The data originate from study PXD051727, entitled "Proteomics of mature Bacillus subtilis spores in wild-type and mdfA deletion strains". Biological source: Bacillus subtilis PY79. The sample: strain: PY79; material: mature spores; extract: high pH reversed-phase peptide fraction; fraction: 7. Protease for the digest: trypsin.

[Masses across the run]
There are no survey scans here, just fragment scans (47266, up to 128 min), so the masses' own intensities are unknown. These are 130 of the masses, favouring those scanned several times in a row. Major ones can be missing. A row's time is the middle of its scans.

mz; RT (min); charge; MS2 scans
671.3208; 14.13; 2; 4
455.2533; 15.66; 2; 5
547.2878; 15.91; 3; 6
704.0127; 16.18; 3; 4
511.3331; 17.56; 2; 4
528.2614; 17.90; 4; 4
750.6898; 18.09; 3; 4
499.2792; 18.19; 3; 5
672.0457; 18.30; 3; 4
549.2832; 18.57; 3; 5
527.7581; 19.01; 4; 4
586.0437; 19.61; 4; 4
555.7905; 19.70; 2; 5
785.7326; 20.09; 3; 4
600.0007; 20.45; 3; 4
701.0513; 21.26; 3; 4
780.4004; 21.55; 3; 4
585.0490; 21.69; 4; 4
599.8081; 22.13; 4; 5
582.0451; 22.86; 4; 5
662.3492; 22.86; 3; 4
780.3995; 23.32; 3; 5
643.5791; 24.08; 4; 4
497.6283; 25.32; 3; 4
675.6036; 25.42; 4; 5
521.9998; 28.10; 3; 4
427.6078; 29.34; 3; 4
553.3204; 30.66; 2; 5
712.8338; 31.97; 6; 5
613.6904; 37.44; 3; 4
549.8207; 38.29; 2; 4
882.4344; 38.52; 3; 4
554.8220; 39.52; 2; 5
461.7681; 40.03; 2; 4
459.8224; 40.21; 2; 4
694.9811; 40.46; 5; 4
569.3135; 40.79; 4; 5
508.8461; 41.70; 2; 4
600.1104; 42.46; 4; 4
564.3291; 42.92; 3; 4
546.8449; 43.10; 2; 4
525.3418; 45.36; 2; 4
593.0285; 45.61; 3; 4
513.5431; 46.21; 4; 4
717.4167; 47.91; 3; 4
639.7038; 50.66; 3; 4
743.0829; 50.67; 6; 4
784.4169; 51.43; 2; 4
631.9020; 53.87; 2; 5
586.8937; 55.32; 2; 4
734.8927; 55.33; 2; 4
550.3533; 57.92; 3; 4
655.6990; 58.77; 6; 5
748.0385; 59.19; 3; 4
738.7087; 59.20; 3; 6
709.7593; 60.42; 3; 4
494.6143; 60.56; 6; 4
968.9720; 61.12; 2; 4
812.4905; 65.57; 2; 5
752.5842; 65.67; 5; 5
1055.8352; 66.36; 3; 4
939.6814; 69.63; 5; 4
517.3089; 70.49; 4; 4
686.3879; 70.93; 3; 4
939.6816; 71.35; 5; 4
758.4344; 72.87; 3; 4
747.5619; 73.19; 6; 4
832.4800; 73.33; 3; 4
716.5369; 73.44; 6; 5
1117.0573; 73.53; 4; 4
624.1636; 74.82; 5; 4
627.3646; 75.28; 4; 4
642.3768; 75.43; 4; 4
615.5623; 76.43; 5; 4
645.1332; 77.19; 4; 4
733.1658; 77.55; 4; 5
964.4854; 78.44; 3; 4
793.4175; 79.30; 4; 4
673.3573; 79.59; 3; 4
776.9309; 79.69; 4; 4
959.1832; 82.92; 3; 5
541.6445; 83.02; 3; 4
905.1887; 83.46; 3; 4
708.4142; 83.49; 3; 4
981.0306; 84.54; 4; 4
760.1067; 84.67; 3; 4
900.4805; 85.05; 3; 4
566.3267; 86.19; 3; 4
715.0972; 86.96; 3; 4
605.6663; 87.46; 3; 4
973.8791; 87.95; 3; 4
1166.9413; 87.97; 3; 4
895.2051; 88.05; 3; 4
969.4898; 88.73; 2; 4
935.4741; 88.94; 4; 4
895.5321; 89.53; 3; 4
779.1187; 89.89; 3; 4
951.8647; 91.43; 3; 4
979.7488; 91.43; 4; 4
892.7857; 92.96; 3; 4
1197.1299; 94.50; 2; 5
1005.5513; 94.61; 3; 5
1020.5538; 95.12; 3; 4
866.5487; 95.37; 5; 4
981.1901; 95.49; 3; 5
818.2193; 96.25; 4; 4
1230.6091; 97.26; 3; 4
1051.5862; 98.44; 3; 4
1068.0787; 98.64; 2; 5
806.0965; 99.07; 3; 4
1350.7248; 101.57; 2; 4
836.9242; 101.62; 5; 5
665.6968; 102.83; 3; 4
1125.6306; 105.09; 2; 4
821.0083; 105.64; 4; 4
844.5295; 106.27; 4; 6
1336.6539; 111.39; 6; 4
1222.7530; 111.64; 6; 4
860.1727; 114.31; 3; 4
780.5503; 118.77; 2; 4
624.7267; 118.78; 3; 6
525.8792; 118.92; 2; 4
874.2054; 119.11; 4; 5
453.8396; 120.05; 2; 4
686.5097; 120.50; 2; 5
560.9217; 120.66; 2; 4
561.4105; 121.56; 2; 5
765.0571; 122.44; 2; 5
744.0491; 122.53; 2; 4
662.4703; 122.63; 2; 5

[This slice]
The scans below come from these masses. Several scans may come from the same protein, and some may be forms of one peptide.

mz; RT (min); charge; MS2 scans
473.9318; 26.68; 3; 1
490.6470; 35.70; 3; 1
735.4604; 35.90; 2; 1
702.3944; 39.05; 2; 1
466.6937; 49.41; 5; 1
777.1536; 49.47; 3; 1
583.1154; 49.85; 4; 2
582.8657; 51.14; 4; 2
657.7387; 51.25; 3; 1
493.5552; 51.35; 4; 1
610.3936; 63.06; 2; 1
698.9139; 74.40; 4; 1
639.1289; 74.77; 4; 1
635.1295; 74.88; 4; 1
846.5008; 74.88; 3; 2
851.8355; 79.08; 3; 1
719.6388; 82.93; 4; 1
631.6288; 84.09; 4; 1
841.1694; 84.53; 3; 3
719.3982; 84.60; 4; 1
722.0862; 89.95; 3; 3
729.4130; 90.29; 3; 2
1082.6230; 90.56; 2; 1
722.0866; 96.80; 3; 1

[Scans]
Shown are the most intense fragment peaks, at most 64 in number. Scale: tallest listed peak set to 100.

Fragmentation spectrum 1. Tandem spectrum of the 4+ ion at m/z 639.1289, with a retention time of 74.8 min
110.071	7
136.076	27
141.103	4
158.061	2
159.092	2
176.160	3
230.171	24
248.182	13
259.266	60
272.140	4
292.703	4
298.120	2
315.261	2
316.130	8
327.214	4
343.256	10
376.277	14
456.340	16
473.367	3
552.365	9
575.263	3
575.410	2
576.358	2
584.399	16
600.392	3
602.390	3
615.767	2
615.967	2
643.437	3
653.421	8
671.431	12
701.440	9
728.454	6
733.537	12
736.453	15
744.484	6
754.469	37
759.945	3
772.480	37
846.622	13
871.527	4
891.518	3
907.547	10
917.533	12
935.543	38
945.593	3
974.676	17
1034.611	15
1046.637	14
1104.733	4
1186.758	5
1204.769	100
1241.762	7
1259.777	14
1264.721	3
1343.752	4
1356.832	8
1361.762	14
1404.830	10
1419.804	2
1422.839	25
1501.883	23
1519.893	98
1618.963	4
Assignment: (+229.16)-LLQSTYVPW(+31.99)TEQLK(+229.16)K(+229.16)
Confidence: probable
Other candidates: none
From: Spore coat protein I (cotI, O34656)
Explained peaks: 136.076 is imm(Y); 159.092 is imm(W); 230.171 is whole tag; 315.261 is a1; 316.130 is int. PW(+31.99); 343.256 is b1; 376.277 is y1; 456.340 is b2; 552.365 is y5++; 584.399 is b3; 643.437 is a4; 653.421 is b4-H2O; 671.431 is b4; 728.454 is int. EQLK(+229.16); 733.537 is y2; 744.484 is a5; 754.469 is b5-H2O; 772.480 is b5; 846.622 is y3; 891.518 is y10++; 907.547 is a6; 917.533 is b6-H2O; 935.543 is b6; 974.676 is y4; 1034.611 is b7; 1186.758 is y6-H2O; 1204.769 is y6; 1404.830 is y7-H2O; 1422.839 is y7; 1501.883 is y8-H2O; 1519.893 is y8; 1618.963 is y9

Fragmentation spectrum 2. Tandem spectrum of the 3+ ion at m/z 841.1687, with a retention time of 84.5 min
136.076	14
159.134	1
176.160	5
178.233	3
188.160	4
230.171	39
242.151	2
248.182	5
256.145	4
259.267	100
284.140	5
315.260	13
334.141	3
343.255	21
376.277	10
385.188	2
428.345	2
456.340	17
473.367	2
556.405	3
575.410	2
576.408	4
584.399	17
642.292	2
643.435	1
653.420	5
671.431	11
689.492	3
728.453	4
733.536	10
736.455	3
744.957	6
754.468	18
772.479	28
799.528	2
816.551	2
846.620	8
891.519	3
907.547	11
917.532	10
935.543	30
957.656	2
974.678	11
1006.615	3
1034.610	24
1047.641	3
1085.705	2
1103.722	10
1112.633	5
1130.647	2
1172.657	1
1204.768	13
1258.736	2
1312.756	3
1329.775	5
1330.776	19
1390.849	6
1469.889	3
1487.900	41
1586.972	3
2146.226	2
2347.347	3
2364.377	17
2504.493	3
Relative to scan 1, the neutral mass is about 32.00 Da lighter. Recurring here: that scan's b5, b6, b7, y1, y2, y3, y4 and y6. Shifted by that mass: that scan's y7 to 1390.849, y8 to 1487.900, y9 to 1586.972.
Assignment: (+229.16)-LLQSTYVPWTEQLK(+229.16)K(+229.16)
Confidence: secure
Other candidates: none
From: Spore coat protein I (cotI, O34656)
Explained peaks: 136.076 is imm(Y); 230.171 is whole tag; 242.151 is int. LQ; 256.145 is int. PW-CO; 284.140 is int. PW; 315.260 is a1; 343.255 is b1; 376.277 is y1; 385.188 is int. PWT; 428.345 is a2; 456.340 is b2; 556.405 is a3; 584.399 is b3; 642.292 is int. PWTEQ; 643.435 is a4; 653.420 is b4-H2O; 671.431 is b4; 728.453 is int. EQLK(+229.16); 733.536 is y2; 754.468 is b5-H2O; 772.479 is b5; 846.620 is y3; 907.547 is a6; 917.532 is b6-H2O; 935.543 is b6; 957.656 is y4-NH3; 974.678 is y4; 1006.615 is a7; 1034.610 is b7; 1085.705 is y5-H2O; 1103.722 is y5; 1204.768 is y6; 1390.849 is y7; 1469.889 is y8-H2O; 1487.900 is y8; 1586.972 is y9; 2146.226 is b14

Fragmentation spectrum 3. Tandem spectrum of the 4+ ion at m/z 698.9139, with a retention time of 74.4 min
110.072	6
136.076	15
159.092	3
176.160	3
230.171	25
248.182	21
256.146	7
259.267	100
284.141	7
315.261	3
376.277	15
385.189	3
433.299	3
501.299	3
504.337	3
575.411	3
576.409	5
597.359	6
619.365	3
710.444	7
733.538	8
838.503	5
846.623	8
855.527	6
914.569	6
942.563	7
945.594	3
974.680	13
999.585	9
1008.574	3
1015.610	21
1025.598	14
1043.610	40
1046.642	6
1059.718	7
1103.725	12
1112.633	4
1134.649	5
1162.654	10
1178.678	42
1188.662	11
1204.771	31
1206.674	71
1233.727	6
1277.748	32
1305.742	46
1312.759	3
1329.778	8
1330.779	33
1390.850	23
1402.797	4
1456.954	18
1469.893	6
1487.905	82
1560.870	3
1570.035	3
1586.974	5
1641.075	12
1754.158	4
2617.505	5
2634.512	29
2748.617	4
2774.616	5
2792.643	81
Relative to scan 2, the neutral mass is about 271.14 Da heavier. The peaks in common include scan 2's y2, y3, y4, y5, y6, y7, y8 and y9. Shifted by that mass: that scan's b3 to 855.527 (b5 here), b4 to 942.563 (b6 here), b5 to 1043.610 (b7 here), b6 to 1206.674 (b8 here), b7 to 1305.742 (b9 here).
Assignment: (+229.16)-DRLLQSTYVPWTEQLK(+229.16)K(+229.16)
Confidence: secure
Other candidates: none
From: Spore coat protein I (cotI, O34656)
Explained peaks: 136.076 is imm(Y); 159.092 is imm(W); 230.171 is whole tag; 256.146 is int. PW-CO; 284.141 is int. PW; 376.277 is y1; 385.189 is int. PWT; 501.299 is b2; 597.359 is b3-NH3; 710.444 is b4-NH3; 733.538 is y2; 838.503 is b5-NH3; 846.623 is y3; 855.527 is b5; 914.569 is a6; 942.563 is b6; 974.680 is y4; 1015.610 is a7; 1025.598 is b7-H2O; 1043.610 is b7; 1103.725 is y5; 1178.678 is a8; 1188.662 is b8-H2O; 1204.771 is y6; 1206.674 is b8; 1277.748 is a9; 1305.742 is b9; 1390.850 is y7; 1402.797 is b10; 1469.893 is y8-H2O; 1487.905 is y8; 1586.974 is y9; 2792.643 is parent

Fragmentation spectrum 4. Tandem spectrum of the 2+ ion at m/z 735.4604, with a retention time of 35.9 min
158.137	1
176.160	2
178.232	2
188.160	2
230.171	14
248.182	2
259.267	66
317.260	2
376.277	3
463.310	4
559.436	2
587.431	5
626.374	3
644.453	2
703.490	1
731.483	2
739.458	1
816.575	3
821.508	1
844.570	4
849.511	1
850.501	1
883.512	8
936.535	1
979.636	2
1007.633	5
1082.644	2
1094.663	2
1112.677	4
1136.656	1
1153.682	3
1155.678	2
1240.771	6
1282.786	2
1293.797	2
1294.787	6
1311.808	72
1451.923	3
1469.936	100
Assignment: (+229.16)-K(+229.16)GSLYSK(+229.16)
Confidence: probable
Other candidates: none
From: Spore coat protein I (cotI, O34656)
Explained peaks: 230.171 is whole tag; 376.277 is y1; 463.310 is y2; 559.436 is a1; 587.431 is b1; 626.374 is y3; 644.453 is b2; 703.490 is a3; 731.483 is b3; 739.458 is y4; 816.575 is a4; 844.570 is b4; 883.512 is y6; 979.636 is a5; 1007.633 is b5; 1094.663 is b6; 1469.936 is parent

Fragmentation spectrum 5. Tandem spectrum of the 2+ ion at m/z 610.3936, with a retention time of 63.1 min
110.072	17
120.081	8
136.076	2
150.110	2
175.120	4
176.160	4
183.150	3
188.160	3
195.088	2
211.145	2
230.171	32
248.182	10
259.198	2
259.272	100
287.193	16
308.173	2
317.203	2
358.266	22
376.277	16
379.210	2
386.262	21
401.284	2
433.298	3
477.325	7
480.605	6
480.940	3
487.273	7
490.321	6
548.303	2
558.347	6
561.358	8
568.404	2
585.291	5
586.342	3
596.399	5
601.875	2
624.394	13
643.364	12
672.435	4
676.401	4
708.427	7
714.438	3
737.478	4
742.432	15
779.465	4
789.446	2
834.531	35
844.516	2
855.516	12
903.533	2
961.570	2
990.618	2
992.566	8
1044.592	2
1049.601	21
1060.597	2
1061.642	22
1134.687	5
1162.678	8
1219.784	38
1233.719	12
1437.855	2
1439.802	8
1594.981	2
Assignment: (+229.16)-GVPIFTK(+229.16)
Confidence: secure
Other candidates: none
From: Spore coat protein I (cotI, O34656)
Explained peaks: 120.081 is imm(F); 230.171 is whole tag; 259.198 is a1; 287.193 is b1; 358.266 is a2; 376.277 is y1; 386.262 is b2; 477.325 is y2; 568.404 is a4; 596.399 is b4; 624.394 is y3; 737.478 is y4; 834.531 is y5; 844.516 is b6; 1219.784 is parent

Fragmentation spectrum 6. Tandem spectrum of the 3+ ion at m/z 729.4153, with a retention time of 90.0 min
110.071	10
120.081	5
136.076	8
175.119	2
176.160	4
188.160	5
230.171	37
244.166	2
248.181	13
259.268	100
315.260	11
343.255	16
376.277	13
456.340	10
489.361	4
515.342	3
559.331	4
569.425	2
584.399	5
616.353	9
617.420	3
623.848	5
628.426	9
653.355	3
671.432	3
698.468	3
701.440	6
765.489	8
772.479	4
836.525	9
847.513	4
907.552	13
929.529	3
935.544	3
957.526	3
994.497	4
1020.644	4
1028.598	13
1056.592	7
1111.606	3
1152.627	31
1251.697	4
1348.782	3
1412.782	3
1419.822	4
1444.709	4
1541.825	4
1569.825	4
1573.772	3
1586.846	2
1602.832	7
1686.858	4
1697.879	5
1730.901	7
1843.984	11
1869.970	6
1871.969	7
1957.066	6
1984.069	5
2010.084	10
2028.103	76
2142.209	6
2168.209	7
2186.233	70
Compared with scan 2, this peptide measures about 335.26 Da lighter. The peaks in common include that scan's b1, b2, b3, b4, b5, b6 and y1. Shifted by that mass: that scan's y8 to 1152.627 (y7 here), y9 to 1251.697 (y8 here).
Assignment: (+229.16)-LLQSTYVPWTEQLK(+229.16), carrying a sodium ion in place of a proton (+21.982 Da) at an undetermined site
Confidence: probable
Other candidates: none
From: Spore coat protein I (cotI, O34656)
Explained peaks: 136.076 is imm(Y); 230.171 is whole tag; 315.260 is a1; 343.255 is b1; 376.277 is y1; 456.340 is b2; 489.361 is y2; 584.399 is b3; 617.420 is y3; 671.432 is b4; 772.479 is b5; 907.552 is a6; 935.544 is b6; 1152.627 is y7; 1251.697 is y8; 1541.825 is a11; 1569.825 is b11; 1602.832 is y11; 1697.879 is b12; 1730.901 is y12; 1843.984 is y13; 2186.233 is parent

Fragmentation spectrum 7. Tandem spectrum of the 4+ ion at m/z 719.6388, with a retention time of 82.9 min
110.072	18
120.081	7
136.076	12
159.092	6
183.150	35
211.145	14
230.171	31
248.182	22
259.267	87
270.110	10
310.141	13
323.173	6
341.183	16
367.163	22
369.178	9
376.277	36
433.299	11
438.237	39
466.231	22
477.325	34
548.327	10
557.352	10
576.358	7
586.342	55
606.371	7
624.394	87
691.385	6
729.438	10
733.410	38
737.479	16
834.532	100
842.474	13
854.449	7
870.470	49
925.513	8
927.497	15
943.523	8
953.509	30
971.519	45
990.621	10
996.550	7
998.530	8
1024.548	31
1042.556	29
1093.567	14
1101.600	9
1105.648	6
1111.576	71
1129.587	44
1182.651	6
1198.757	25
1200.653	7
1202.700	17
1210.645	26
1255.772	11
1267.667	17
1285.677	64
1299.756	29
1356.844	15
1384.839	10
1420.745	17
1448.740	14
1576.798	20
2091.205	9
Against scan 5, the neutral mass is about 1655.75 Da heavier. Shared peaks include scan 5's y1, y2, y3, y4 and y5.
Assignment: (+229.16)-GLADFHTASVGYQPPN(+0.98)GVPIFTK(+229.16)
Confidence: secure
Other candidates: none
From: Spore coat protein I (cotI, O34656)
Explained peaks: 110.072 is imm(H); 120.081 is imm(F); 136.076 is imm(Y); 183.150 is int. PI-CO; 211.145 is int. PI; 230.171 is whole tag; 270.110 is int. PN(+0.98)G; 310.141 is int. PPN(+0.98); 323.173 is int. QPP; 367.163 is int. PPN(+0.98)G; 369.178 is int. PN(+0.98)GV; 376.277 is y1; 466.231 is int. PPN(+0.98)GV; 477.325 is y2; 586.342 is b4; 624.394 is y3; 733.410 is b5; 737.479 is y4; 834.532 is y5; 842.474 is a6; 870.470 is b6; 943.523 is a7; 953.509 is b7-H2O; 971.519 is b7; 990.621 is y7; 1024.548 is b8-H2O; 1042.556 is b8; 1101.600 is a9; 1105.648 is y8; 1111.576 is b9-H2O; 1129.587 is b9; 1202.700 is y9; 1210.645 is b10-H2O; 1267.667 is b11-H2O; 1285.677 is b11; 1299.756 is y10; 1420.745 is a12; 1448.740 is b12; 1576.798 is b13

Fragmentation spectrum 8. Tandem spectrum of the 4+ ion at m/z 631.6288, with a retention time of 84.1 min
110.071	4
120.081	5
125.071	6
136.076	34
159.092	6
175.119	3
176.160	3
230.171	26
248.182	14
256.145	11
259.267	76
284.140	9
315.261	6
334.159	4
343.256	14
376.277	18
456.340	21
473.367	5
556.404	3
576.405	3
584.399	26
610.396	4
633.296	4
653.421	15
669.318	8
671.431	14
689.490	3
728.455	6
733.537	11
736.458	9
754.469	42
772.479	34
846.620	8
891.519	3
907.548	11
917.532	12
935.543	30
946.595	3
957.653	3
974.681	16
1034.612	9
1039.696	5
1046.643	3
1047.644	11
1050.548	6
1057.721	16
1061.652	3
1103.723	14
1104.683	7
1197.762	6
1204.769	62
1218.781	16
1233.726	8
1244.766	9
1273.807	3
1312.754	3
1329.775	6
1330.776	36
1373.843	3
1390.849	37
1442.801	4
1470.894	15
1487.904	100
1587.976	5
Assignment: (+229.16)-LLQSTYVPWTEQLK(+229.16)K(+229.16) picked at isotope +2
Confidence: secure
Other candidates: none
From: Spore coat protein I (cotI, O34656)
Explained peaks: 136.076 is imm(Y); 159.092 is imm(W); 230.171 is whole tag; 256.145 is int. PW-CO; 284.140 is int. PW; 315.261 is a1; 343.256 is b1; 376.277 is y1; 456.340 is b2; 556.404 is a3; 584.399 is b3; 653.421 is b4-H2O; 671.431 is b4; 728.455 is int. EQLK(+229.16); 733.537 is y2; 754.469 is b5-H2O; 772.479 is b5; 846.620 is y3; 907.548 is a6; 917.532 is b6-H2O; 935.543 is b6; 957.653 is y4-NH3; 974.681 is y4; 1034.612 is b7; 1103.723 is y5; 1204.769 is y6; 1390.849 is y7; 1487.904 is y8

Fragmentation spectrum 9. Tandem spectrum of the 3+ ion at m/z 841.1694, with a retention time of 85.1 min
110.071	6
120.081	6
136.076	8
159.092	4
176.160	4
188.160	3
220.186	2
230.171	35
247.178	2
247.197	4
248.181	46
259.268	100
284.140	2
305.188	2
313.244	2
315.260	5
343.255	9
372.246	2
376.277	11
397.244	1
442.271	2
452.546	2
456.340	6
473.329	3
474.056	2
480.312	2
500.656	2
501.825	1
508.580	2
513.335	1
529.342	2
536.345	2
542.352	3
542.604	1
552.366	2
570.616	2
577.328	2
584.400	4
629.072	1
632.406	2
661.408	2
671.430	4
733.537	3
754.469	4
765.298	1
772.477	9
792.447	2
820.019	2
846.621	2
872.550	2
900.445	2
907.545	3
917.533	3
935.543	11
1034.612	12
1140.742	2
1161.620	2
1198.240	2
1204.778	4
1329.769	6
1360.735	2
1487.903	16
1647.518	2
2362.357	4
Same precursor as scan 2. The peaks in common include scan 2's b5, b6, b7, y1, y2, y3, y6 and y8.
Assignment: (+229.16)-LLQSTYVPWTEQLK(+229.16)K(+229.16)
Confidence: secure
Other candidates: none
From: Spore coat protein I (cotI, O34656)
Explained peaks: 136.076 is imm(Y); 159.092 is imm(W); 230.171 is whole tag; 315.260 is a1; 343.255 is b1; 376.277 is y1; 456.340 is b2; 552.366 is y5++; 584.400 is b3; 671.430 is b4; 733.537 is y2; 754.469 is b5-H2O; 772.477 is b5; 846.621 is y3; 907.545 is a6; 917.533 is b6-H2O; 935.543 is b6; 1034.612 is b7; 1204.778 is y6; 1487.903 is y8

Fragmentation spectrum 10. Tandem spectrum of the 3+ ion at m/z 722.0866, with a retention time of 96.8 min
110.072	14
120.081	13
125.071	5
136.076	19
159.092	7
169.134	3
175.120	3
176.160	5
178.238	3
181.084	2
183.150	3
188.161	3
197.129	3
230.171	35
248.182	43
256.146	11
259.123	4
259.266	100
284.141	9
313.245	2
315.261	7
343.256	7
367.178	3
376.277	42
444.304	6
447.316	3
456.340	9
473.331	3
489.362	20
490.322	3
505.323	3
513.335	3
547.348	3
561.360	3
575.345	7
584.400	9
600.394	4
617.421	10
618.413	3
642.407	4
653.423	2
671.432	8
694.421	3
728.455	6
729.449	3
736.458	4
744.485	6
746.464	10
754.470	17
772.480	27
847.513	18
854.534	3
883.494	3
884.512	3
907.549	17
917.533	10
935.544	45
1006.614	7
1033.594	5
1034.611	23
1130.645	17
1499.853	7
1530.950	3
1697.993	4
Relative to scan 6, the neutral mass is about 21.99 Da lighter. Recurring here: that scan's b2, b3, b4, b5, b6, y1, y2 and y3. Shifted by that mass: scan 6's y7 to 1130.645.
Assignment: (+229.16)-LLQSTYVPWTEQLK(+229.16)
Confidence: secure
Other candidates: none
From: Spore coat protein I (cotI, O34656)
Explained peaks: 136.076 is imm(Y); 159.092 is imm(W); 169.134 is int. VP-CO; 197.129 is int. VP; 230.171 is whole tag; 256.146 is int. PW-CO; 284.141 is int. PW; 315.261 is a1; 343.256 is b1; 376.277 is y1; 456.340 is b2; 489.362 is y2; 584.400 is b3; 600.394 is y3-NH3; 617.421 is y3; 653.423 is b4-H2O; 671.432 is b4; 728.455 is y4-H2O; 744.485 is a5; 746.464 is y4; 754.470 is b5-H2O; 772.480 is b5; 847.513 is y5; 907.549 is a6; 917.533 is b6-H2O; 935.544 is b6; 1006.614 is a7; 1033.594 is y6; 1034.611 is b7; 1130.645 is y7

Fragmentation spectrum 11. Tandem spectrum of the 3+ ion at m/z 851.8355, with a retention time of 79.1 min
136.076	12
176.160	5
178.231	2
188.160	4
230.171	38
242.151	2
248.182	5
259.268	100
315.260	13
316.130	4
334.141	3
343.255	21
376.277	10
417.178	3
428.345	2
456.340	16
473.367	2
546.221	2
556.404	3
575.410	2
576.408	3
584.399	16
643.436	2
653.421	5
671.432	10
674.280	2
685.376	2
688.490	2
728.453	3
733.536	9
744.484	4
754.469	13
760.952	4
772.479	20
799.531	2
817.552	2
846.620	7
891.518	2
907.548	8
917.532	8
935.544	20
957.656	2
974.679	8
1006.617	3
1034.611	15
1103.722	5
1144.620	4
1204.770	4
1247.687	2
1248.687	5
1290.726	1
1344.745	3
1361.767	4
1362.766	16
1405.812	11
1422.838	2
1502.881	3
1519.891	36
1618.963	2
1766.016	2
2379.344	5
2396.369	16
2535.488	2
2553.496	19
The same neutral mass as scan 1, at another charge, but 4 min later. The peaks in common include scan 1's y2, y3, y4, y6, y7, y8, y9 and y10++.
Assignment: (+229.16)-LLQSTYVPW(+31.99)TEQLK(+229.16)K(+229.16)
Confidence: probable
Other candidates: none
From: Spore coat protein I (cotI, O34656)
Explained peaks: 136.076 is imm(Y); 230.171 is whole tag; 242.151 is int. LQ; 315.260 is a1; 316.130 is int. PW(+31.99); 343.255 is b1; 376.277 is y1; 417.178 is int. PW(+31.99)T; 428.345 is a2; 456.340 is b2; 546.221 is int. PW(+31.99)TE; 556.404 is a3; 584.399 is b3; 643.436 is a4; 653.421 is b4-H2O; 671.432 is b4; 674.280 is int. PW(+31.99)TEQ; 728.453 is int. EQLK(+229.16); 733.536 is y2; 744.484 is a5; 754.469 is b5-H2O; 772.479 is b5; 846.620 is y3; 891.518 is y10++; 907.548 is a6; 917.532 is b6-H2O; 935.544 is b6; 957.656 is y4-NH3; 974.679 is y4; 1006.617 is a7; 1034.611 is b7; 1103.722 is y5; 1204.770 is y6; 1405.812 is y7-NH3; 1422.838 is y7; 1519.891 is y8; 1618.963 is y9; 2553.496 is parent

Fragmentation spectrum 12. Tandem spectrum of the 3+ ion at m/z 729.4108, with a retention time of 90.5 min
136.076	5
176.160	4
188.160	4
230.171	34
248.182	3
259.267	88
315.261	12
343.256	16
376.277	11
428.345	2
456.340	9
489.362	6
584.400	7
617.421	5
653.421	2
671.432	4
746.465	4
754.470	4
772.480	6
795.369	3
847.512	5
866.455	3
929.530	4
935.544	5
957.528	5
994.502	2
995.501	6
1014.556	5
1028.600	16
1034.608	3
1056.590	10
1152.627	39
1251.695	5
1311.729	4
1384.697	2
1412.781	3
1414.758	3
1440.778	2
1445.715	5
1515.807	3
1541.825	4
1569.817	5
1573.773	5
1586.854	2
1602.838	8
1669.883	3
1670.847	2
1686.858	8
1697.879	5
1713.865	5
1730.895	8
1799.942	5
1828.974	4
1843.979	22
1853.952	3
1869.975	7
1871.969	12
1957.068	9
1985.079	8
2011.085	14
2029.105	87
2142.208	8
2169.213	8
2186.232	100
Same neutral mass and time as scan 6, whose b12, y2, y3, y7, y8, y11, y12 and y13 recur. So this is probably the same peptide, although on its own this scan gives no match.
Assignment: none found

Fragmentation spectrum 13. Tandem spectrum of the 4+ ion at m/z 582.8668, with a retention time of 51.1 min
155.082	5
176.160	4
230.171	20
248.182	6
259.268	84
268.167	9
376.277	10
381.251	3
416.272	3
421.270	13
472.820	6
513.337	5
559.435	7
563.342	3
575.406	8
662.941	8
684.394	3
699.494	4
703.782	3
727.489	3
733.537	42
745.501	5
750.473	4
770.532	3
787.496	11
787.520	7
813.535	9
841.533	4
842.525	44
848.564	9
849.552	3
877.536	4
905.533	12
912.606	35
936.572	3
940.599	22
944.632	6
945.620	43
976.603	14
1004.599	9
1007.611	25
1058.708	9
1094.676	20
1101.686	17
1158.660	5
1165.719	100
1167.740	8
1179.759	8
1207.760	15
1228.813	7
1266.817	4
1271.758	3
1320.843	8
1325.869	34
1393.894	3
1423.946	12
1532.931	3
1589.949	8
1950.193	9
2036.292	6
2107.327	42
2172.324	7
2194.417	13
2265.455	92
Assignment: (+229.16)-K(+229.16)GM(+15.99)NVPGILPNK(+229.16)K(+229.16)
Confidence: probable
Other candidates: none
From: Spore coat protein I (cotI, O34656)
Explained peaks: 230.171 is whole tag; 376.277 is y1; 472.820 is y4++; 513.337 is y10+++; 559.435 is a1; 662.941 is y8++; 727.489 is b3-CH4SO; 733.537 is y2; 841.533 is b4-CH4SO; 877.536 is a4; 905.533 is b4; 940.599 is b5-CH4SO; 944.632 is y4; 976.603 is a5; 1004.599 is b5; 1094.676 is b7-CH4SO; 1207.760 is b8-CH4SO; 1271.758 is b8; 1320.843 is b9-CH4SO; 1423.946 is y9

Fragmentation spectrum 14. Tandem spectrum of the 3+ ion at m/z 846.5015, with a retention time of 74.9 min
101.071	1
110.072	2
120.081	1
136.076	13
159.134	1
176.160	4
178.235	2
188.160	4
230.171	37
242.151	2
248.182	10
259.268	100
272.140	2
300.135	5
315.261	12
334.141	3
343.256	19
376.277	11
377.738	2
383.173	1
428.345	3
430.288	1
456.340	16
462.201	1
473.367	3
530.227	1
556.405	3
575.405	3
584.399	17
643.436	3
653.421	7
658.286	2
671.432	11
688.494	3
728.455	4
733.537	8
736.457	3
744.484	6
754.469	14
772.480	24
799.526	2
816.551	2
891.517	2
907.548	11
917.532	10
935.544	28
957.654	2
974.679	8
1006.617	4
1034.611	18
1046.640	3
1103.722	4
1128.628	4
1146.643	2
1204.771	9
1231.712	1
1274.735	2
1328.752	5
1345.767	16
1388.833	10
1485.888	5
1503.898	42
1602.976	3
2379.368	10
Against scan 9, the neutral mass is about 16.00 Da heavier. The peaks in common include that scan's b3, b4, b5, b6, b7, y1, y2 and y6. Shifted by that mass: that scan's y8 to 1503.898.
Assignment: (+229.16)-LLQSTYVPW(+15.99)TEQLK(+229.16)K(+229.16)
Confidence: favoured
Other candidates: none
From: Spore coat protein I (cotI, O34656), if the peptide is right
Explained peaks: 101.071 is imm(Q); 136.076 is imm(Y); 230.171 is whole tag; 242.151 is int. LQ; 272.140 is int. PW(+15.99)-CO; 300.135 is int. PW(+15.99); 315.261 is a1; 343.256 is b1; 376.277 is y1; 428.345 is a2; 456.340 is b2; 530.227 is int. PW(+15.99)TE; 556.405 is a3; 584.399 is b3; 643.436 is a4; 653.421 is b4-H2O; 658.286 is int. PW(+15.99)TEQ; 671.432 is b4; 728.455 is int. EQLK(+229.16); 733.537 is y2; 744.484 is a5; 754.469 is b5-H2O; 772.480 is b5; 907.548 is a6; 917.532 is b6-H2O; 935.544 is b6; 957.654 is y4-NH3; 974.679 is y4; 1006.617 is a7; 1034.611 is b7; 1103.722 is y5; 1204.771 is y6; 1388.833 is y7-H2O; 1485.888 is y8-H2O; 1503.898 is y8; 1602.976 is y9

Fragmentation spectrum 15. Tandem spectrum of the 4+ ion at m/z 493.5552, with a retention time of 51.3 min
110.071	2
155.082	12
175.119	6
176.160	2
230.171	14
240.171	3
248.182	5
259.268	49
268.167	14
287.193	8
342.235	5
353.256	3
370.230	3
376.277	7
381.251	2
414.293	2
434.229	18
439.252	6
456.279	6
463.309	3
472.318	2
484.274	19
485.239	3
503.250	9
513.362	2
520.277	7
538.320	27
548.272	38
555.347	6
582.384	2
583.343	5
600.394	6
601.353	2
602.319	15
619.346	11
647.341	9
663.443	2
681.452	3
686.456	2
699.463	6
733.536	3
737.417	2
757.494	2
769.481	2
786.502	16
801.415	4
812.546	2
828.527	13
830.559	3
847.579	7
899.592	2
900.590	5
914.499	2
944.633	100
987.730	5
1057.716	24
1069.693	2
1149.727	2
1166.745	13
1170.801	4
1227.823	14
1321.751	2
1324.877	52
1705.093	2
Relative to scan 13, the neutral mass is about 357.25 Da lighter. The peaks in common include scan 13's y1, y2 and y4. Moved by the same mass: scan 13's b4 to 548.272 (b3 here), b5 to 647.341 (b4 here), b8 to 914.499 (b7 here).
Assignment: (+229.16)-GM(+15.99)NVPGILPNK(+229.16)K(+229.16)
Confidence: secure
Other candidates: none
From: Spore coat protein I (cotI, O34656)
Explained peaks: 155.082 is int. PG; 230.171 is whole tag; 268.167 is int. PGI; 287.193 is b1; 370.230 is b2-CH4SO; 376.277 is y1; 381.251 is int. PGIL; 434.229 is b2; 484.274 is b3-CH4SO; 520.277 is a3; 548.272 is b3; 583.343 is b4-CH4SO; 619.346 is a4; 647.341 is b4; 733.536 is y2; 737.417 is b6-CH4SO; 801.415 is b6; 830.559 is y3-NH3; 847.579 is y3; 914.499 is b7; 944.633 is y4; 1057.716 is y5; 1170.801 is y6; 1227.823 is y7; 1324.877 is y8

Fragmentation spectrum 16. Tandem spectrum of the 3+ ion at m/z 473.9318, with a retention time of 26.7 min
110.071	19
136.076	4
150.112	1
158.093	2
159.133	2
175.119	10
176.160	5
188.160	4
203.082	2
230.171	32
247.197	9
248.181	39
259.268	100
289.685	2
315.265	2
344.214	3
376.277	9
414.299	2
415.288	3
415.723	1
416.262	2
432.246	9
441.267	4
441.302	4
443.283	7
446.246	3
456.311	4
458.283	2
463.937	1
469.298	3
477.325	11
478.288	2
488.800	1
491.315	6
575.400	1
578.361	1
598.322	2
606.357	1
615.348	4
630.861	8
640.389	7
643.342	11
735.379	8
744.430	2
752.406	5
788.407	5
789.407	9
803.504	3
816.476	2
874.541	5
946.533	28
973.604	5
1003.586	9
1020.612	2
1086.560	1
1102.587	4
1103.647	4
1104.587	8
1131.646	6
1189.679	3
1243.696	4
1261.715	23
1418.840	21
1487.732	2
Assignment: (+229.16)-W(+15.99)PNHYTK(+229.16)
Confidence: favoured
Other candidates: none
From: Spore coat protein I (cotI, O34656), if the peptide is right
Explained peaks: 110.071 is imm(H); 136.076 is imm(Y); 230.171 is whole tag; 376.277 is y1; 432.246 is b1; 446.246 is y5++; 477.325 is y2; 615.348 is a3; 640.389 is y3; 643.342 is b3

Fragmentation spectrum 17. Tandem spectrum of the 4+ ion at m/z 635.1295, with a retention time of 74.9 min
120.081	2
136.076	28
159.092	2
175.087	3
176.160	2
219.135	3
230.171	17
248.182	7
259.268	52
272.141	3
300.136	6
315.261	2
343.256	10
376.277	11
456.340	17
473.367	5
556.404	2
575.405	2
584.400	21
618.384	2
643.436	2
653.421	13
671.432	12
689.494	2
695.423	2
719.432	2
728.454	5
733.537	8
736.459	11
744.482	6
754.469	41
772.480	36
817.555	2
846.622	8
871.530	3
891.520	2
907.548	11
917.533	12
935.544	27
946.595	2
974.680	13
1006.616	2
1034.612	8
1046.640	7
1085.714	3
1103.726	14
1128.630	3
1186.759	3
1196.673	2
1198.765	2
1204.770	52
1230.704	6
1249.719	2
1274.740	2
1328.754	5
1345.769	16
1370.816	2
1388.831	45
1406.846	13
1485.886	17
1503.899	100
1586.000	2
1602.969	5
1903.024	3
Compared with scan 9, the neutral mass is about 16.00 Da heavier. Shared peaks include that scan's b4, b5, b6, b7, y1, y2, y3 and y6. Moved by the same mass: that scan's y8 to 1503.899.
Assignment: (+229.16)-LLQSTYVPW(+15.99)TEQLK(+229.16)K(+229.16)
Confidence: favoured
Other candidates: none
From: Spore coat protein I (cotI, O34656), if the peptide is right
Explained peaks: 136.076 is imm(Y); 159.092 is imm(W); 230.171 is whole tag; 272.141 is int. PW(+15.99)-CO; 300.136 is int. PW(+15.99); 315.261 is a1; 343.256 is b1; 376.277 is y1; 456.340 is b2; 556.404 is a3; 584.400 is b3; 643.436 is a4; 653.421 is b4-H2O; 671.432 is b4; 728.454 is int. EQLK(+229.16); 733.537 is y2; 744.482 is a5; 754.469 is b5-H2O; 772.480 is b5; 846.622 is y3; 907.548 is a6; 917.533 is b6-H2O; 935.544 is b6; 974.680 is y4; 1006.616 is a7; 1034.612 is b7; 1085.714 is y5-H2O; 1103.726 is y5; 1186.759 is y6-H2O; 1204.770 is y6; 1388.831 is y7-H2O; 1406.846 is y7; 1485.886 is y8-H2O; 1503.899 is y8; 1602.969 is y9

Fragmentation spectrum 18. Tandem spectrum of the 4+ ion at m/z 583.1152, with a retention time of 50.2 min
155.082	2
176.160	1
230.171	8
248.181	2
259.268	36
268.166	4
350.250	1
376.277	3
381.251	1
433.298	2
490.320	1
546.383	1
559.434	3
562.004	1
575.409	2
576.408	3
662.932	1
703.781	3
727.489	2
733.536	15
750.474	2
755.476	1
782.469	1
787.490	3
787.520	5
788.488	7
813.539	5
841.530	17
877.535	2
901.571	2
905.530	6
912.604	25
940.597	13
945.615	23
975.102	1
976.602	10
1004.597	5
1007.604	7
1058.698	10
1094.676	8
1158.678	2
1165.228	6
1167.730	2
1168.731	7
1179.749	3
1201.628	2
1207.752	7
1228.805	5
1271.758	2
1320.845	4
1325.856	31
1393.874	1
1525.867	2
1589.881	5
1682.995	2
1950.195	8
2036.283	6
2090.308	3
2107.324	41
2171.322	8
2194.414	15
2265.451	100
Against scan 13, this peptide measures about 0.99 Da heavier. The peaks in common include that scan's b4, b5, b8, y1 and y2. Moved by the same mass: that scan's y4 to 945.615.
Assignment: (+229.16)-K(+229.16)GM(+15.99)NVPGILPN(+0.98)K(+229.16)K(+229.16)
Confidence: secure
Other candidates: none
From: Spore coat protein I (cotI, O34656)
Explained peaks: 230.171 is whole tag; 268.166 is int. PGI; 376.277 is y1; 381.251 is int. PGIL; 559.434 is a1; 727.489 is b3-CH4SO; 733.536 is y2; 841.530 is b4-CH4SO; 877.535 is a4; 905.530 is b4; 940.597 is b5-CH4SO; 945.615 is y4; 976.602 is a5; 1004.597 is b5; 1058.698 is y5; 1094.676 is b7-CH4SO; 1158.678 is b7; 1165.228 is parent++; 1207.752 is b8-CH4SO; 1228.805 is y7; 1271.758 is b8; 1320.845 is b9-CH4SO; 1325.856 is y8

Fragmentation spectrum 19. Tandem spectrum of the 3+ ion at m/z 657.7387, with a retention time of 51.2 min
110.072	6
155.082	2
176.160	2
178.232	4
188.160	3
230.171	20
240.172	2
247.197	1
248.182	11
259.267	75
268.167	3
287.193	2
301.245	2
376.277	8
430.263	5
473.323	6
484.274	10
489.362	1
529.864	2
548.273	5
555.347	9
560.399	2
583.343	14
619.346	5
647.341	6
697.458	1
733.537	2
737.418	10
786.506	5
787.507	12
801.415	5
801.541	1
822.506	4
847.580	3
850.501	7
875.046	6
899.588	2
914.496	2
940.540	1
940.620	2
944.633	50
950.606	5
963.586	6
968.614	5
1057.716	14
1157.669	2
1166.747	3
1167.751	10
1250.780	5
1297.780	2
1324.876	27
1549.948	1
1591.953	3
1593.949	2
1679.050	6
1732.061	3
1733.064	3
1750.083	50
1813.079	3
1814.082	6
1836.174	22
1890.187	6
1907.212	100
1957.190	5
The same neutral mass as scan 15, at another charge and at about the same time. Recurring here: that scan's b6, b7, y1, y2, y3, y4, y5 and y8.
Assignment: (+229.16)-GM(+15.99)NVPGILPNK(+229.16)K(+229.16)
Confidence: secure
Other candidates: none
From: Spore coat protein I (cotI, O34656)
Explained peaks: 230.171 is whole tag; 268.167 is int. PGI; 287.193 is b1; 376.277 is y1; 484.274 is b3-CH4SO; 548.273 is b3; 583.343 is b4-CH4SO; 619.346 is a4; 647.341 is b4; 733.537 is y2; 737.418 is b6-CH4SO; 801.415 is b6; 847.580 is y3; 850.501 is b7-CH4SO; 914.496 is b7; 944.633 is y4; 963.586 is b8-CH4SO; 1057.716 is y5; 1324.876 is y8

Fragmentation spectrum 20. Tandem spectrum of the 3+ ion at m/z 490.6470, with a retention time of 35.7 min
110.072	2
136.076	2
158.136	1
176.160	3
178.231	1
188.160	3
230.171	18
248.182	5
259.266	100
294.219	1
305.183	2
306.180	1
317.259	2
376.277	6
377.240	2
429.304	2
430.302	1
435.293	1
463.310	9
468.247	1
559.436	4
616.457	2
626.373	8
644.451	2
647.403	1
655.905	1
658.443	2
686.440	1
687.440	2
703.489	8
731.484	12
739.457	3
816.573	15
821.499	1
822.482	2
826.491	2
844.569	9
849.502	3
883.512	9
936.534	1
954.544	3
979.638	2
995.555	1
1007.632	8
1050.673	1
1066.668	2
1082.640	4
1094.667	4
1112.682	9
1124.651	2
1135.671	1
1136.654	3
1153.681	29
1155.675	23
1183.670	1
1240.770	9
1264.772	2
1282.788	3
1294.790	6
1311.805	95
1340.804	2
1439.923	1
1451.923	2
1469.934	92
The same neutral mass as scan 4, in a different charge state and at about the same time. Shared peaks include that scan's b4, b5, b6, y1, y2, y3, y4 and y6.
Assignment: (+229.16)-K(+229.16)GSLYSK(+229.16)
Confidence: secure
Other candidates: none
From: Spore coat protein I (cotI, O34656)
Explained peaks: 136.076 is imm(Y); 230.171 is whole tag; 294.219 is b1++; 376.277 is y1; 463.310 is y2; 559.436 is a1; 616.457 is a2; 626.373 is y3; 644.451 is b2; 703.489 is a3; 731.484 is b3; 739.457 is y4; 816.573 is a4; 826.491 is y5; 844.569 is b4; 883.512 is y6; 979.638 is a5; 1007.632 is b5; 1066.668 is a6; 1094.667 is b6; 1469.934 is parent

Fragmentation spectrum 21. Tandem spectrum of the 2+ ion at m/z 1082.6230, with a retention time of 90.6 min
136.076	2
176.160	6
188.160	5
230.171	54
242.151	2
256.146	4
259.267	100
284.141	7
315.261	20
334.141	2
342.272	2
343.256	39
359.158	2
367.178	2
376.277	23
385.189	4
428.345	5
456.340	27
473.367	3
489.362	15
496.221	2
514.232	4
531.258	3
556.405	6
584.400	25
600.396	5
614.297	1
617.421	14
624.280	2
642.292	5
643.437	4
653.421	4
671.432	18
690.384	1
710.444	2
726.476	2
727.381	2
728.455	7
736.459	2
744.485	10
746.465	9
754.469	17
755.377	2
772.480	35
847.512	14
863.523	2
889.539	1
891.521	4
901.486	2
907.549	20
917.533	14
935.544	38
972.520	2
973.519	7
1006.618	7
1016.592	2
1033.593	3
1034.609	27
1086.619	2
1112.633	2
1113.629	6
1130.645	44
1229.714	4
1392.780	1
Same neutral mass as scan 10, at another charge, but 6 min earlier. Recurring here: scan 10's b7, y1, y2, y3, y4, y5, y6 and y7.
Assignment: (+229.16)-LLQSTYVPWTEQLK(+229.16)
Confidence: secure
Other candidates: none
From: Spore coat protein I (cotI, O34656)
Explained peaks: 136.076 is imm(Y); 230.171 is whole tag; 242.151 is int. LQ; 256.146 is int. PW-CO; 284.141 is int. PW; 315.261 is a1; 343.256 is b1; 359.158 is int. TEQ; 367.178 is int. PWT-H2O; 376.277 is y1; 385.189 is int. PWT; 428.345 is a2; 456.340 is b2; 489.362 is y2; 514.232 is int. PWTE; 556.405 is a3; 584.400 is b3; 600.396 is y3-NH3; 617.421 is y3; 642.292 is int. PWTEQ; 643.437 is a4; 653.421 is b4-H2O; 671.432 is b4; 728.455 is y4-H2O; 744.485 is a5; 746.465 is y4; 754.469 is b5-H2O; 755.377 is int. PWTEQL; 772.480 is b5; 847.512 is y5; 907.549 is a6; 917.533 is b6-H2O; 935.544 is b6; 1006.618 is a7; 1033.593 is y6; 1034.609 is b7; 1112.633 is y7-H2O; 1130.645 is y7; 1229.714 is y8; 1392.780 is y9

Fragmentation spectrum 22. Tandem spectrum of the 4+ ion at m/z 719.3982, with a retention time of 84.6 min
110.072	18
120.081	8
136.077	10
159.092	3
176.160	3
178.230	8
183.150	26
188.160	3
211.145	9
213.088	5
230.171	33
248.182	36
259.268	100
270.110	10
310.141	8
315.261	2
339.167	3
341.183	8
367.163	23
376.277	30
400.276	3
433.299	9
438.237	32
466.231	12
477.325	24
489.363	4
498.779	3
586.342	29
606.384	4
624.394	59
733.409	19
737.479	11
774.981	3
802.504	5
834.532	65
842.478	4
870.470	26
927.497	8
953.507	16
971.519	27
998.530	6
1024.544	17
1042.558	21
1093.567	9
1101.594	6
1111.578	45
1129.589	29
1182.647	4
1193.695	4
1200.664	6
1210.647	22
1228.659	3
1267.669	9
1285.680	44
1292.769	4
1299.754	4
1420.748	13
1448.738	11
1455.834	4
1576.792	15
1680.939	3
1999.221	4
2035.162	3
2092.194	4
Relative to scan 7, this peptide measures about 0.96 Da lighter. Recurring here: scan 7's b11, b12, b13, y1, y2, y3, y4 and y5.
Assignment: (+229.16)-GLADFHTASVGYQPPNGVPIFTK(+229.16)
Confidence: probable
Other candidates: none
From: Spore coat protein I (cotI, O34656)
Explained peaks: 110.072 is imm(H); 120.081 is imm(F); 136.077 is imm(Y); 183.150 is int. PI-CO; 211.145 is int. PI; 230.171 is whole tag; 376.277 is y1; 400.276 is b2; 477.325 is y2; 586.342 is b4; 606.384 is y3-H2O; 624.394 is y3; 733.409 is b5; 737.479 is y4; 834.532 is y5; 842.478 is a6; 870.470 is b6; 953.507 is b7-H2O; 971.519 is b7; 1024.544 is b8-H2O; 1042.558 is b8; 1101.594 is a9; 1111.578 is b9-H2O; 1129.589 is b9; 1200.664 is a10; 1210.647 is b10-H2O; 1228.659 is b10; 1267.669 is b11-H2O; 1285.680 is b11; 1420.748 is a12; 1448.738 is b12; 1576.792 is b13

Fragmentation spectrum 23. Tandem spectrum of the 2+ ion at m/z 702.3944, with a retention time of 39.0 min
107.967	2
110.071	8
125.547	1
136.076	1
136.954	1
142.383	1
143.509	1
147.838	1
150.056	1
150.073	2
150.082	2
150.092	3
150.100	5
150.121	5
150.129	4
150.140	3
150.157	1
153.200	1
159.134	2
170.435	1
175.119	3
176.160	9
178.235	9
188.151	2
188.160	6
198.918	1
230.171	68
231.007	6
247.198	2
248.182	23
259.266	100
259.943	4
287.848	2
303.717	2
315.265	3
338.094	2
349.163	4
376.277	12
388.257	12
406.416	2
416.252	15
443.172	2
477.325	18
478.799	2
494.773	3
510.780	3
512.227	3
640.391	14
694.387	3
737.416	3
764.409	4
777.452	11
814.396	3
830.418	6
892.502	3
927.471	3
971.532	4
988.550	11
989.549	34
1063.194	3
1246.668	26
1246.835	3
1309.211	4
Assignment: (+229.16)-WPNHYTK(+229.16)
Confidence: probable
Other candidates: none
From: Spore coat protein I (cotI, O34656)
Explained peaks: 110.071 is imm(H); 136.076 is imm(Y); 230.171 is whole tag; 349.163 is int. PNH; 376.277 is y1; 388.257 is a1; 416.252 is b1; 477.325 is y2; 494.773 is y6++; 512.227 is int. PNHY; 640.391 is y3; 764.409 is b4; 777.452 is y4; 927.471 is b5; 971.532 is y6-NH3; 988.550 is y6

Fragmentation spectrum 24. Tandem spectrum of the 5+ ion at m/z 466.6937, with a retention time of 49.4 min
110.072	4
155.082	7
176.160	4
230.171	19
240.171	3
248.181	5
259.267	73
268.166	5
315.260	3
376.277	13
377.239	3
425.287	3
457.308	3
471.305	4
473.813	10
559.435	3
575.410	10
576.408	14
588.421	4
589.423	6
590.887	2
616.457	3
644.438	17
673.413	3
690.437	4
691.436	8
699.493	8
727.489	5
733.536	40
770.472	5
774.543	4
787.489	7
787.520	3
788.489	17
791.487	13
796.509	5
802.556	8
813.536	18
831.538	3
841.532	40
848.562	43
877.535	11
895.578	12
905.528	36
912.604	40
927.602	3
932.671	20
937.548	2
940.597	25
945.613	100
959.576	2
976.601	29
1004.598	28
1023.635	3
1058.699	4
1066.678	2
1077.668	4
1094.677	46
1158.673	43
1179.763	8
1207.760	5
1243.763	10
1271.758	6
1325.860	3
The same neutral mass as scan 18, in a different charge state. Recurring here: that scan's b5, b7, b8, y1, y2, y4, y5 and y8.
Assignment: (+229.16)-K(+229.16)GM(+15.99)NVPGILPN(+0.98)K(+229.16)K(+229.16)
Confidence: secure
Other candidates: none
From: Spore coat protein I (cotI, O34656)
Explained peaks: 230.171 is whole tag; 268.166 is int. PGI; 376.277 is y1; 559.435 is a1; 616.457 is a2; 727.489 is b3-CH4SO; 733.536 is y2; 791.487 is b3; 831.538 is y3-NH3; 841.532 is b4-CH4SO; 848.562 is y3; 877.535 is a4; 905.528 is b4; 927.602 is y4-H2O; 940.597 is b5-CH4SO; 945.613 is y4; 976.601 is a5; 1004.598 is b5; 1058.699 is y5; 1094.677 is b7-CH4SO; 1158.673 is b7; 1207.760 is b8-CH4SO; 1243.763 is a8; 1271.758 is b8; 1325.860 is y8

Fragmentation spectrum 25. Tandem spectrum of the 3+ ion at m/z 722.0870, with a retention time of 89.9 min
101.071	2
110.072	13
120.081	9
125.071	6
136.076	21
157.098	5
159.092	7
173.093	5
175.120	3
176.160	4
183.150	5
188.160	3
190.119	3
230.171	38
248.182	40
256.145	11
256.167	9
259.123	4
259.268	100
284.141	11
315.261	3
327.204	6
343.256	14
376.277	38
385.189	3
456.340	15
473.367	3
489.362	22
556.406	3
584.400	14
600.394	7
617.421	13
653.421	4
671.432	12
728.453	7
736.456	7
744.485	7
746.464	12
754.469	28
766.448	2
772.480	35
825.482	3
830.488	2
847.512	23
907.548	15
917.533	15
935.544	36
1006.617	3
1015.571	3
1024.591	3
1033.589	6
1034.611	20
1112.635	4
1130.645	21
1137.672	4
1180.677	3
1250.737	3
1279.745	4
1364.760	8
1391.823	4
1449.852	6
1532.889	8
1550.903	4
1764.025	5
Same precursor as scan 10, but 7 min earlier. Recurring here: scan 10's b7, y1, y2, y3, y4, y5, y6 and y7.
Assignment: (+229.16)-LLQSTYVPWTEQLK(+229.16)
Confidence: secure
Other candidates: none
From: Spore coat protein I (cotI, O34656)
Explained peaks: 101.071 is imm(Q); 136.076 is imm(Y); 159.092 is imm(W); 230.171 is whole tag; 256.145 is int. PW-CO; 284.141 is int. PW; 315.261 is a1; 343.256 is b1; 376.277 is y1; 385.189 is int. PWT; 456.340 is b2; 489.362 is y2; 556.406 is a3; 584.400 is b3; 600.394 is y3-NH3; 617.421 is y3; 653.421 is b4-H2O; 671.432 is b4; 728.453 is y4-H2O; 744.485 is a5; 746.464 is y4; 754.469 is b5-H2O; 772.480 is b5; 830.488 is y5-NH3; 847.512 is y5; 907.548 is a6; 917.533 is b6-H2O; 935.544 is b6; 1006.617 is a7; 1033.589 is y6; 1034.611 is b7; 1112.635 is y7-H2O; 1130.645 is y7

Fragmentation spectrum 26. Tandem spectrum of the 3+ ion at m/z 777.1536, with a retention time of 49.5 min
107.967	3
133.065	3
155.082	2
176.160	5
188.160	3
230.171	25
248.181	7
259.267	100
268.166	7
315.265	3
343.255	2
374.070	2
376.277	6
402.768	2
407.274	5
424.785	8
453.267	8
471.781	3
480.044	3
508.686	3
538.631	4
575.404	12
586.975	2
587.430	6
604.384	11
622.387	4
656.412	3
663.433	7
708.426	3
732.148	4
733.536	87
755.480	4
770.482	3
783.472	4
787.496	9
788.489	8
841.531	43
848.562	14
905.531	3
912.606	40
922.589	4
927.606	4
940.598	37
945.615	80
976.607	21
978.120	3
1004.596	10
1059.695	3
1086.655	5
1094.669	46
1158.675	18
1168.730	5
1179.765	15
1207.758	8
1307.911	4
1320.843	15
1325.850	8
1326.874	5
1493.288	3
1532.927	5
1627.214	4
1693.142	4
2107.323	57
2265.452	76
Same neutral mass as scan 24, at another charge and at about the same time. Shared peaks include that scan's b4, b5, b7, y1, y2, y3, y4 and y8.
Assignment: (+229.16)-K(+229.16)GM(+15.99)NVPGILPN(+0.98)K(+229.16)K(+229.16)
Confidence: secure
Other candidates: none
From: Spore coat protein I (cotI, O34656)
Explained peaks: 230.171 is whole tag; 268.166 is int. PGI; 376.277 is y1; 424.785 is y3++; 453.267 is b4++; 587.430 is b1; 663.433 is y8++; 733.536 is y2; 841.531 is b4-CH4SO; 848.562 is y3; 905.531 is b4; 927.606 is y4-H2O; 940.598 is b5-CH4SO; 945.615 is y4; 976.607 is a5; 1004.596 is b5; 1094.669 is b7-CH4SO; 1158.675 is b7; 1207.758 is b8-CH4SO; 1320.843 is b9-CH4SO; 1325.850 is y8; 1532.927 is b11-CH4SO

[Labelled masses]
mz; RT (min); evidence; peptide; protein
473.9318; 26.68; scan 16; (+229.16)-W(+15.99)PNHYTK(+229.16) (uncertain); cotI, if the peptide is right
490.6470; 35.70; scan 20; (+229.16)-K(+229.16)GSLYSK(+229.16); cotI
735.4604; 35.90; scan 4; (+229.16)-K(+229.16)GSLYSK(+229.16); cotI
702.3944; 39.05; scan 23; (+229.16)-WPNHYTK(+229.16); cotI
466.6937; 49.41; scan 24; (+229.16)-K(+229.16)GM(+15.99)NVPGILPN(+0.98)K(+229.16)K(+229.16); cotI
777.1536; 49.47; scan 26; (+229.16)-K(+229.16)GM(+15.99)NVPGILPN(+0.98)K(+229.16)K(+229.16); cotI
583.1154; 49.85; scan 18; (+229.16)-K(+229.16)GM(+15.99)NVPGILPN(+0.98)K(+229.16)K(+229.16); cotI
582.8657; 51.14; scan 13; (+229.16)-K(+229.16)GM(+15.99)NVPGILPNK(+229.16)K(+229.16); cotI
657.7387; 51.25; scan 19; (+229.16)-GM(+15.99)NVPGILPNK(+229.16)K(+229.16); cotI
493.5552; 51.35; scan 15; (+229.16)-GM(+15.99)NVPGILPNK(+229.16)K(+229.16); cotI
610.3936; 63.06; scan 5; (+229.16)-GVPIFTK(+229.16); cotI
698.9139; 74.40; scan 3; (+229.16)-DRLLQSTYVPWTEQLK(+229.16)K(+229.16); cotI
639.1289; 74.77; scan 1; (+229.16)-LLQSTYVPW(+31.99)TEQLK(+229.16)K(+229.16); cotI
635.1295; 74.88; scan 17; (+229.16)-LLQSTYVPW(+15.99)TEQLK(+229.16)K(+229.16) (uncertain); cotI, if the peptide is right
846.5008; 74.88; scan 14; (+229.16)-LLQSTYVPW(+15.99)TEQLK(+229.16)K(+229.16) (uncertain); cotI, if the peptide is right
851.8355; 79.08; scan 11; (+229.16)-LLQSTYVPW(+31.99)TEQLK(+229.16)K(+229.16); cotI
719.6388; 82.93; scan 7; (+229.16)-GLADFHTASVGYQPPN(+0.98)GVPIFTK(+229.16); cotI
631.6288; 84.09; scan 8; (+229.16)-LLQSTYVPWTEQLK(+229.16)K(+229.16) picked at isotope +2; cotI
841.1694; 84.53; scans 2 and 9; (+229.16)-LLQSTYVPWTEQLK(+229.16)K(+229.16); cotI
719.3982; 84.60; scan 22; (+229.16)-GLADFHTASVGYQPPNGVPIFTK(+229.16); cotI
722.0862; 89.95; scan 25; (+229.16)-LLQSTYVPWTEQLK(+229.16); cotI
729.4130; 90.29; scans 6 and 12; (+229.16)-LLQSTYVPWTEQLK(+229.16) with a sodium ion in place of a proton (+21.982 Da) (unlocalised); cotI
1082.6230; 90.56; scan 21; (+229.16)-LLQSTYVPWTEQLK(+229.16); cotI
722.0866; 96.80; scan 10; (+229.16)-LLQSTYVPWTEQLK(+229.16); cotI

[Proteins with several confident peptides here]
- Scans 1, 2, 3, 4, 5, 6, 7, 8, 9, 10, 11, 13, 15, 18, 19, 20, 21, 22, 23, 24, 25 and 26: 9 peptides of Spore coat protein I (cotI, O34656). These scans cover residues 94-112, 143-165, 169-175 and 215-231 of its 357 residues. Scans 14, 16 and 17 may belong here too.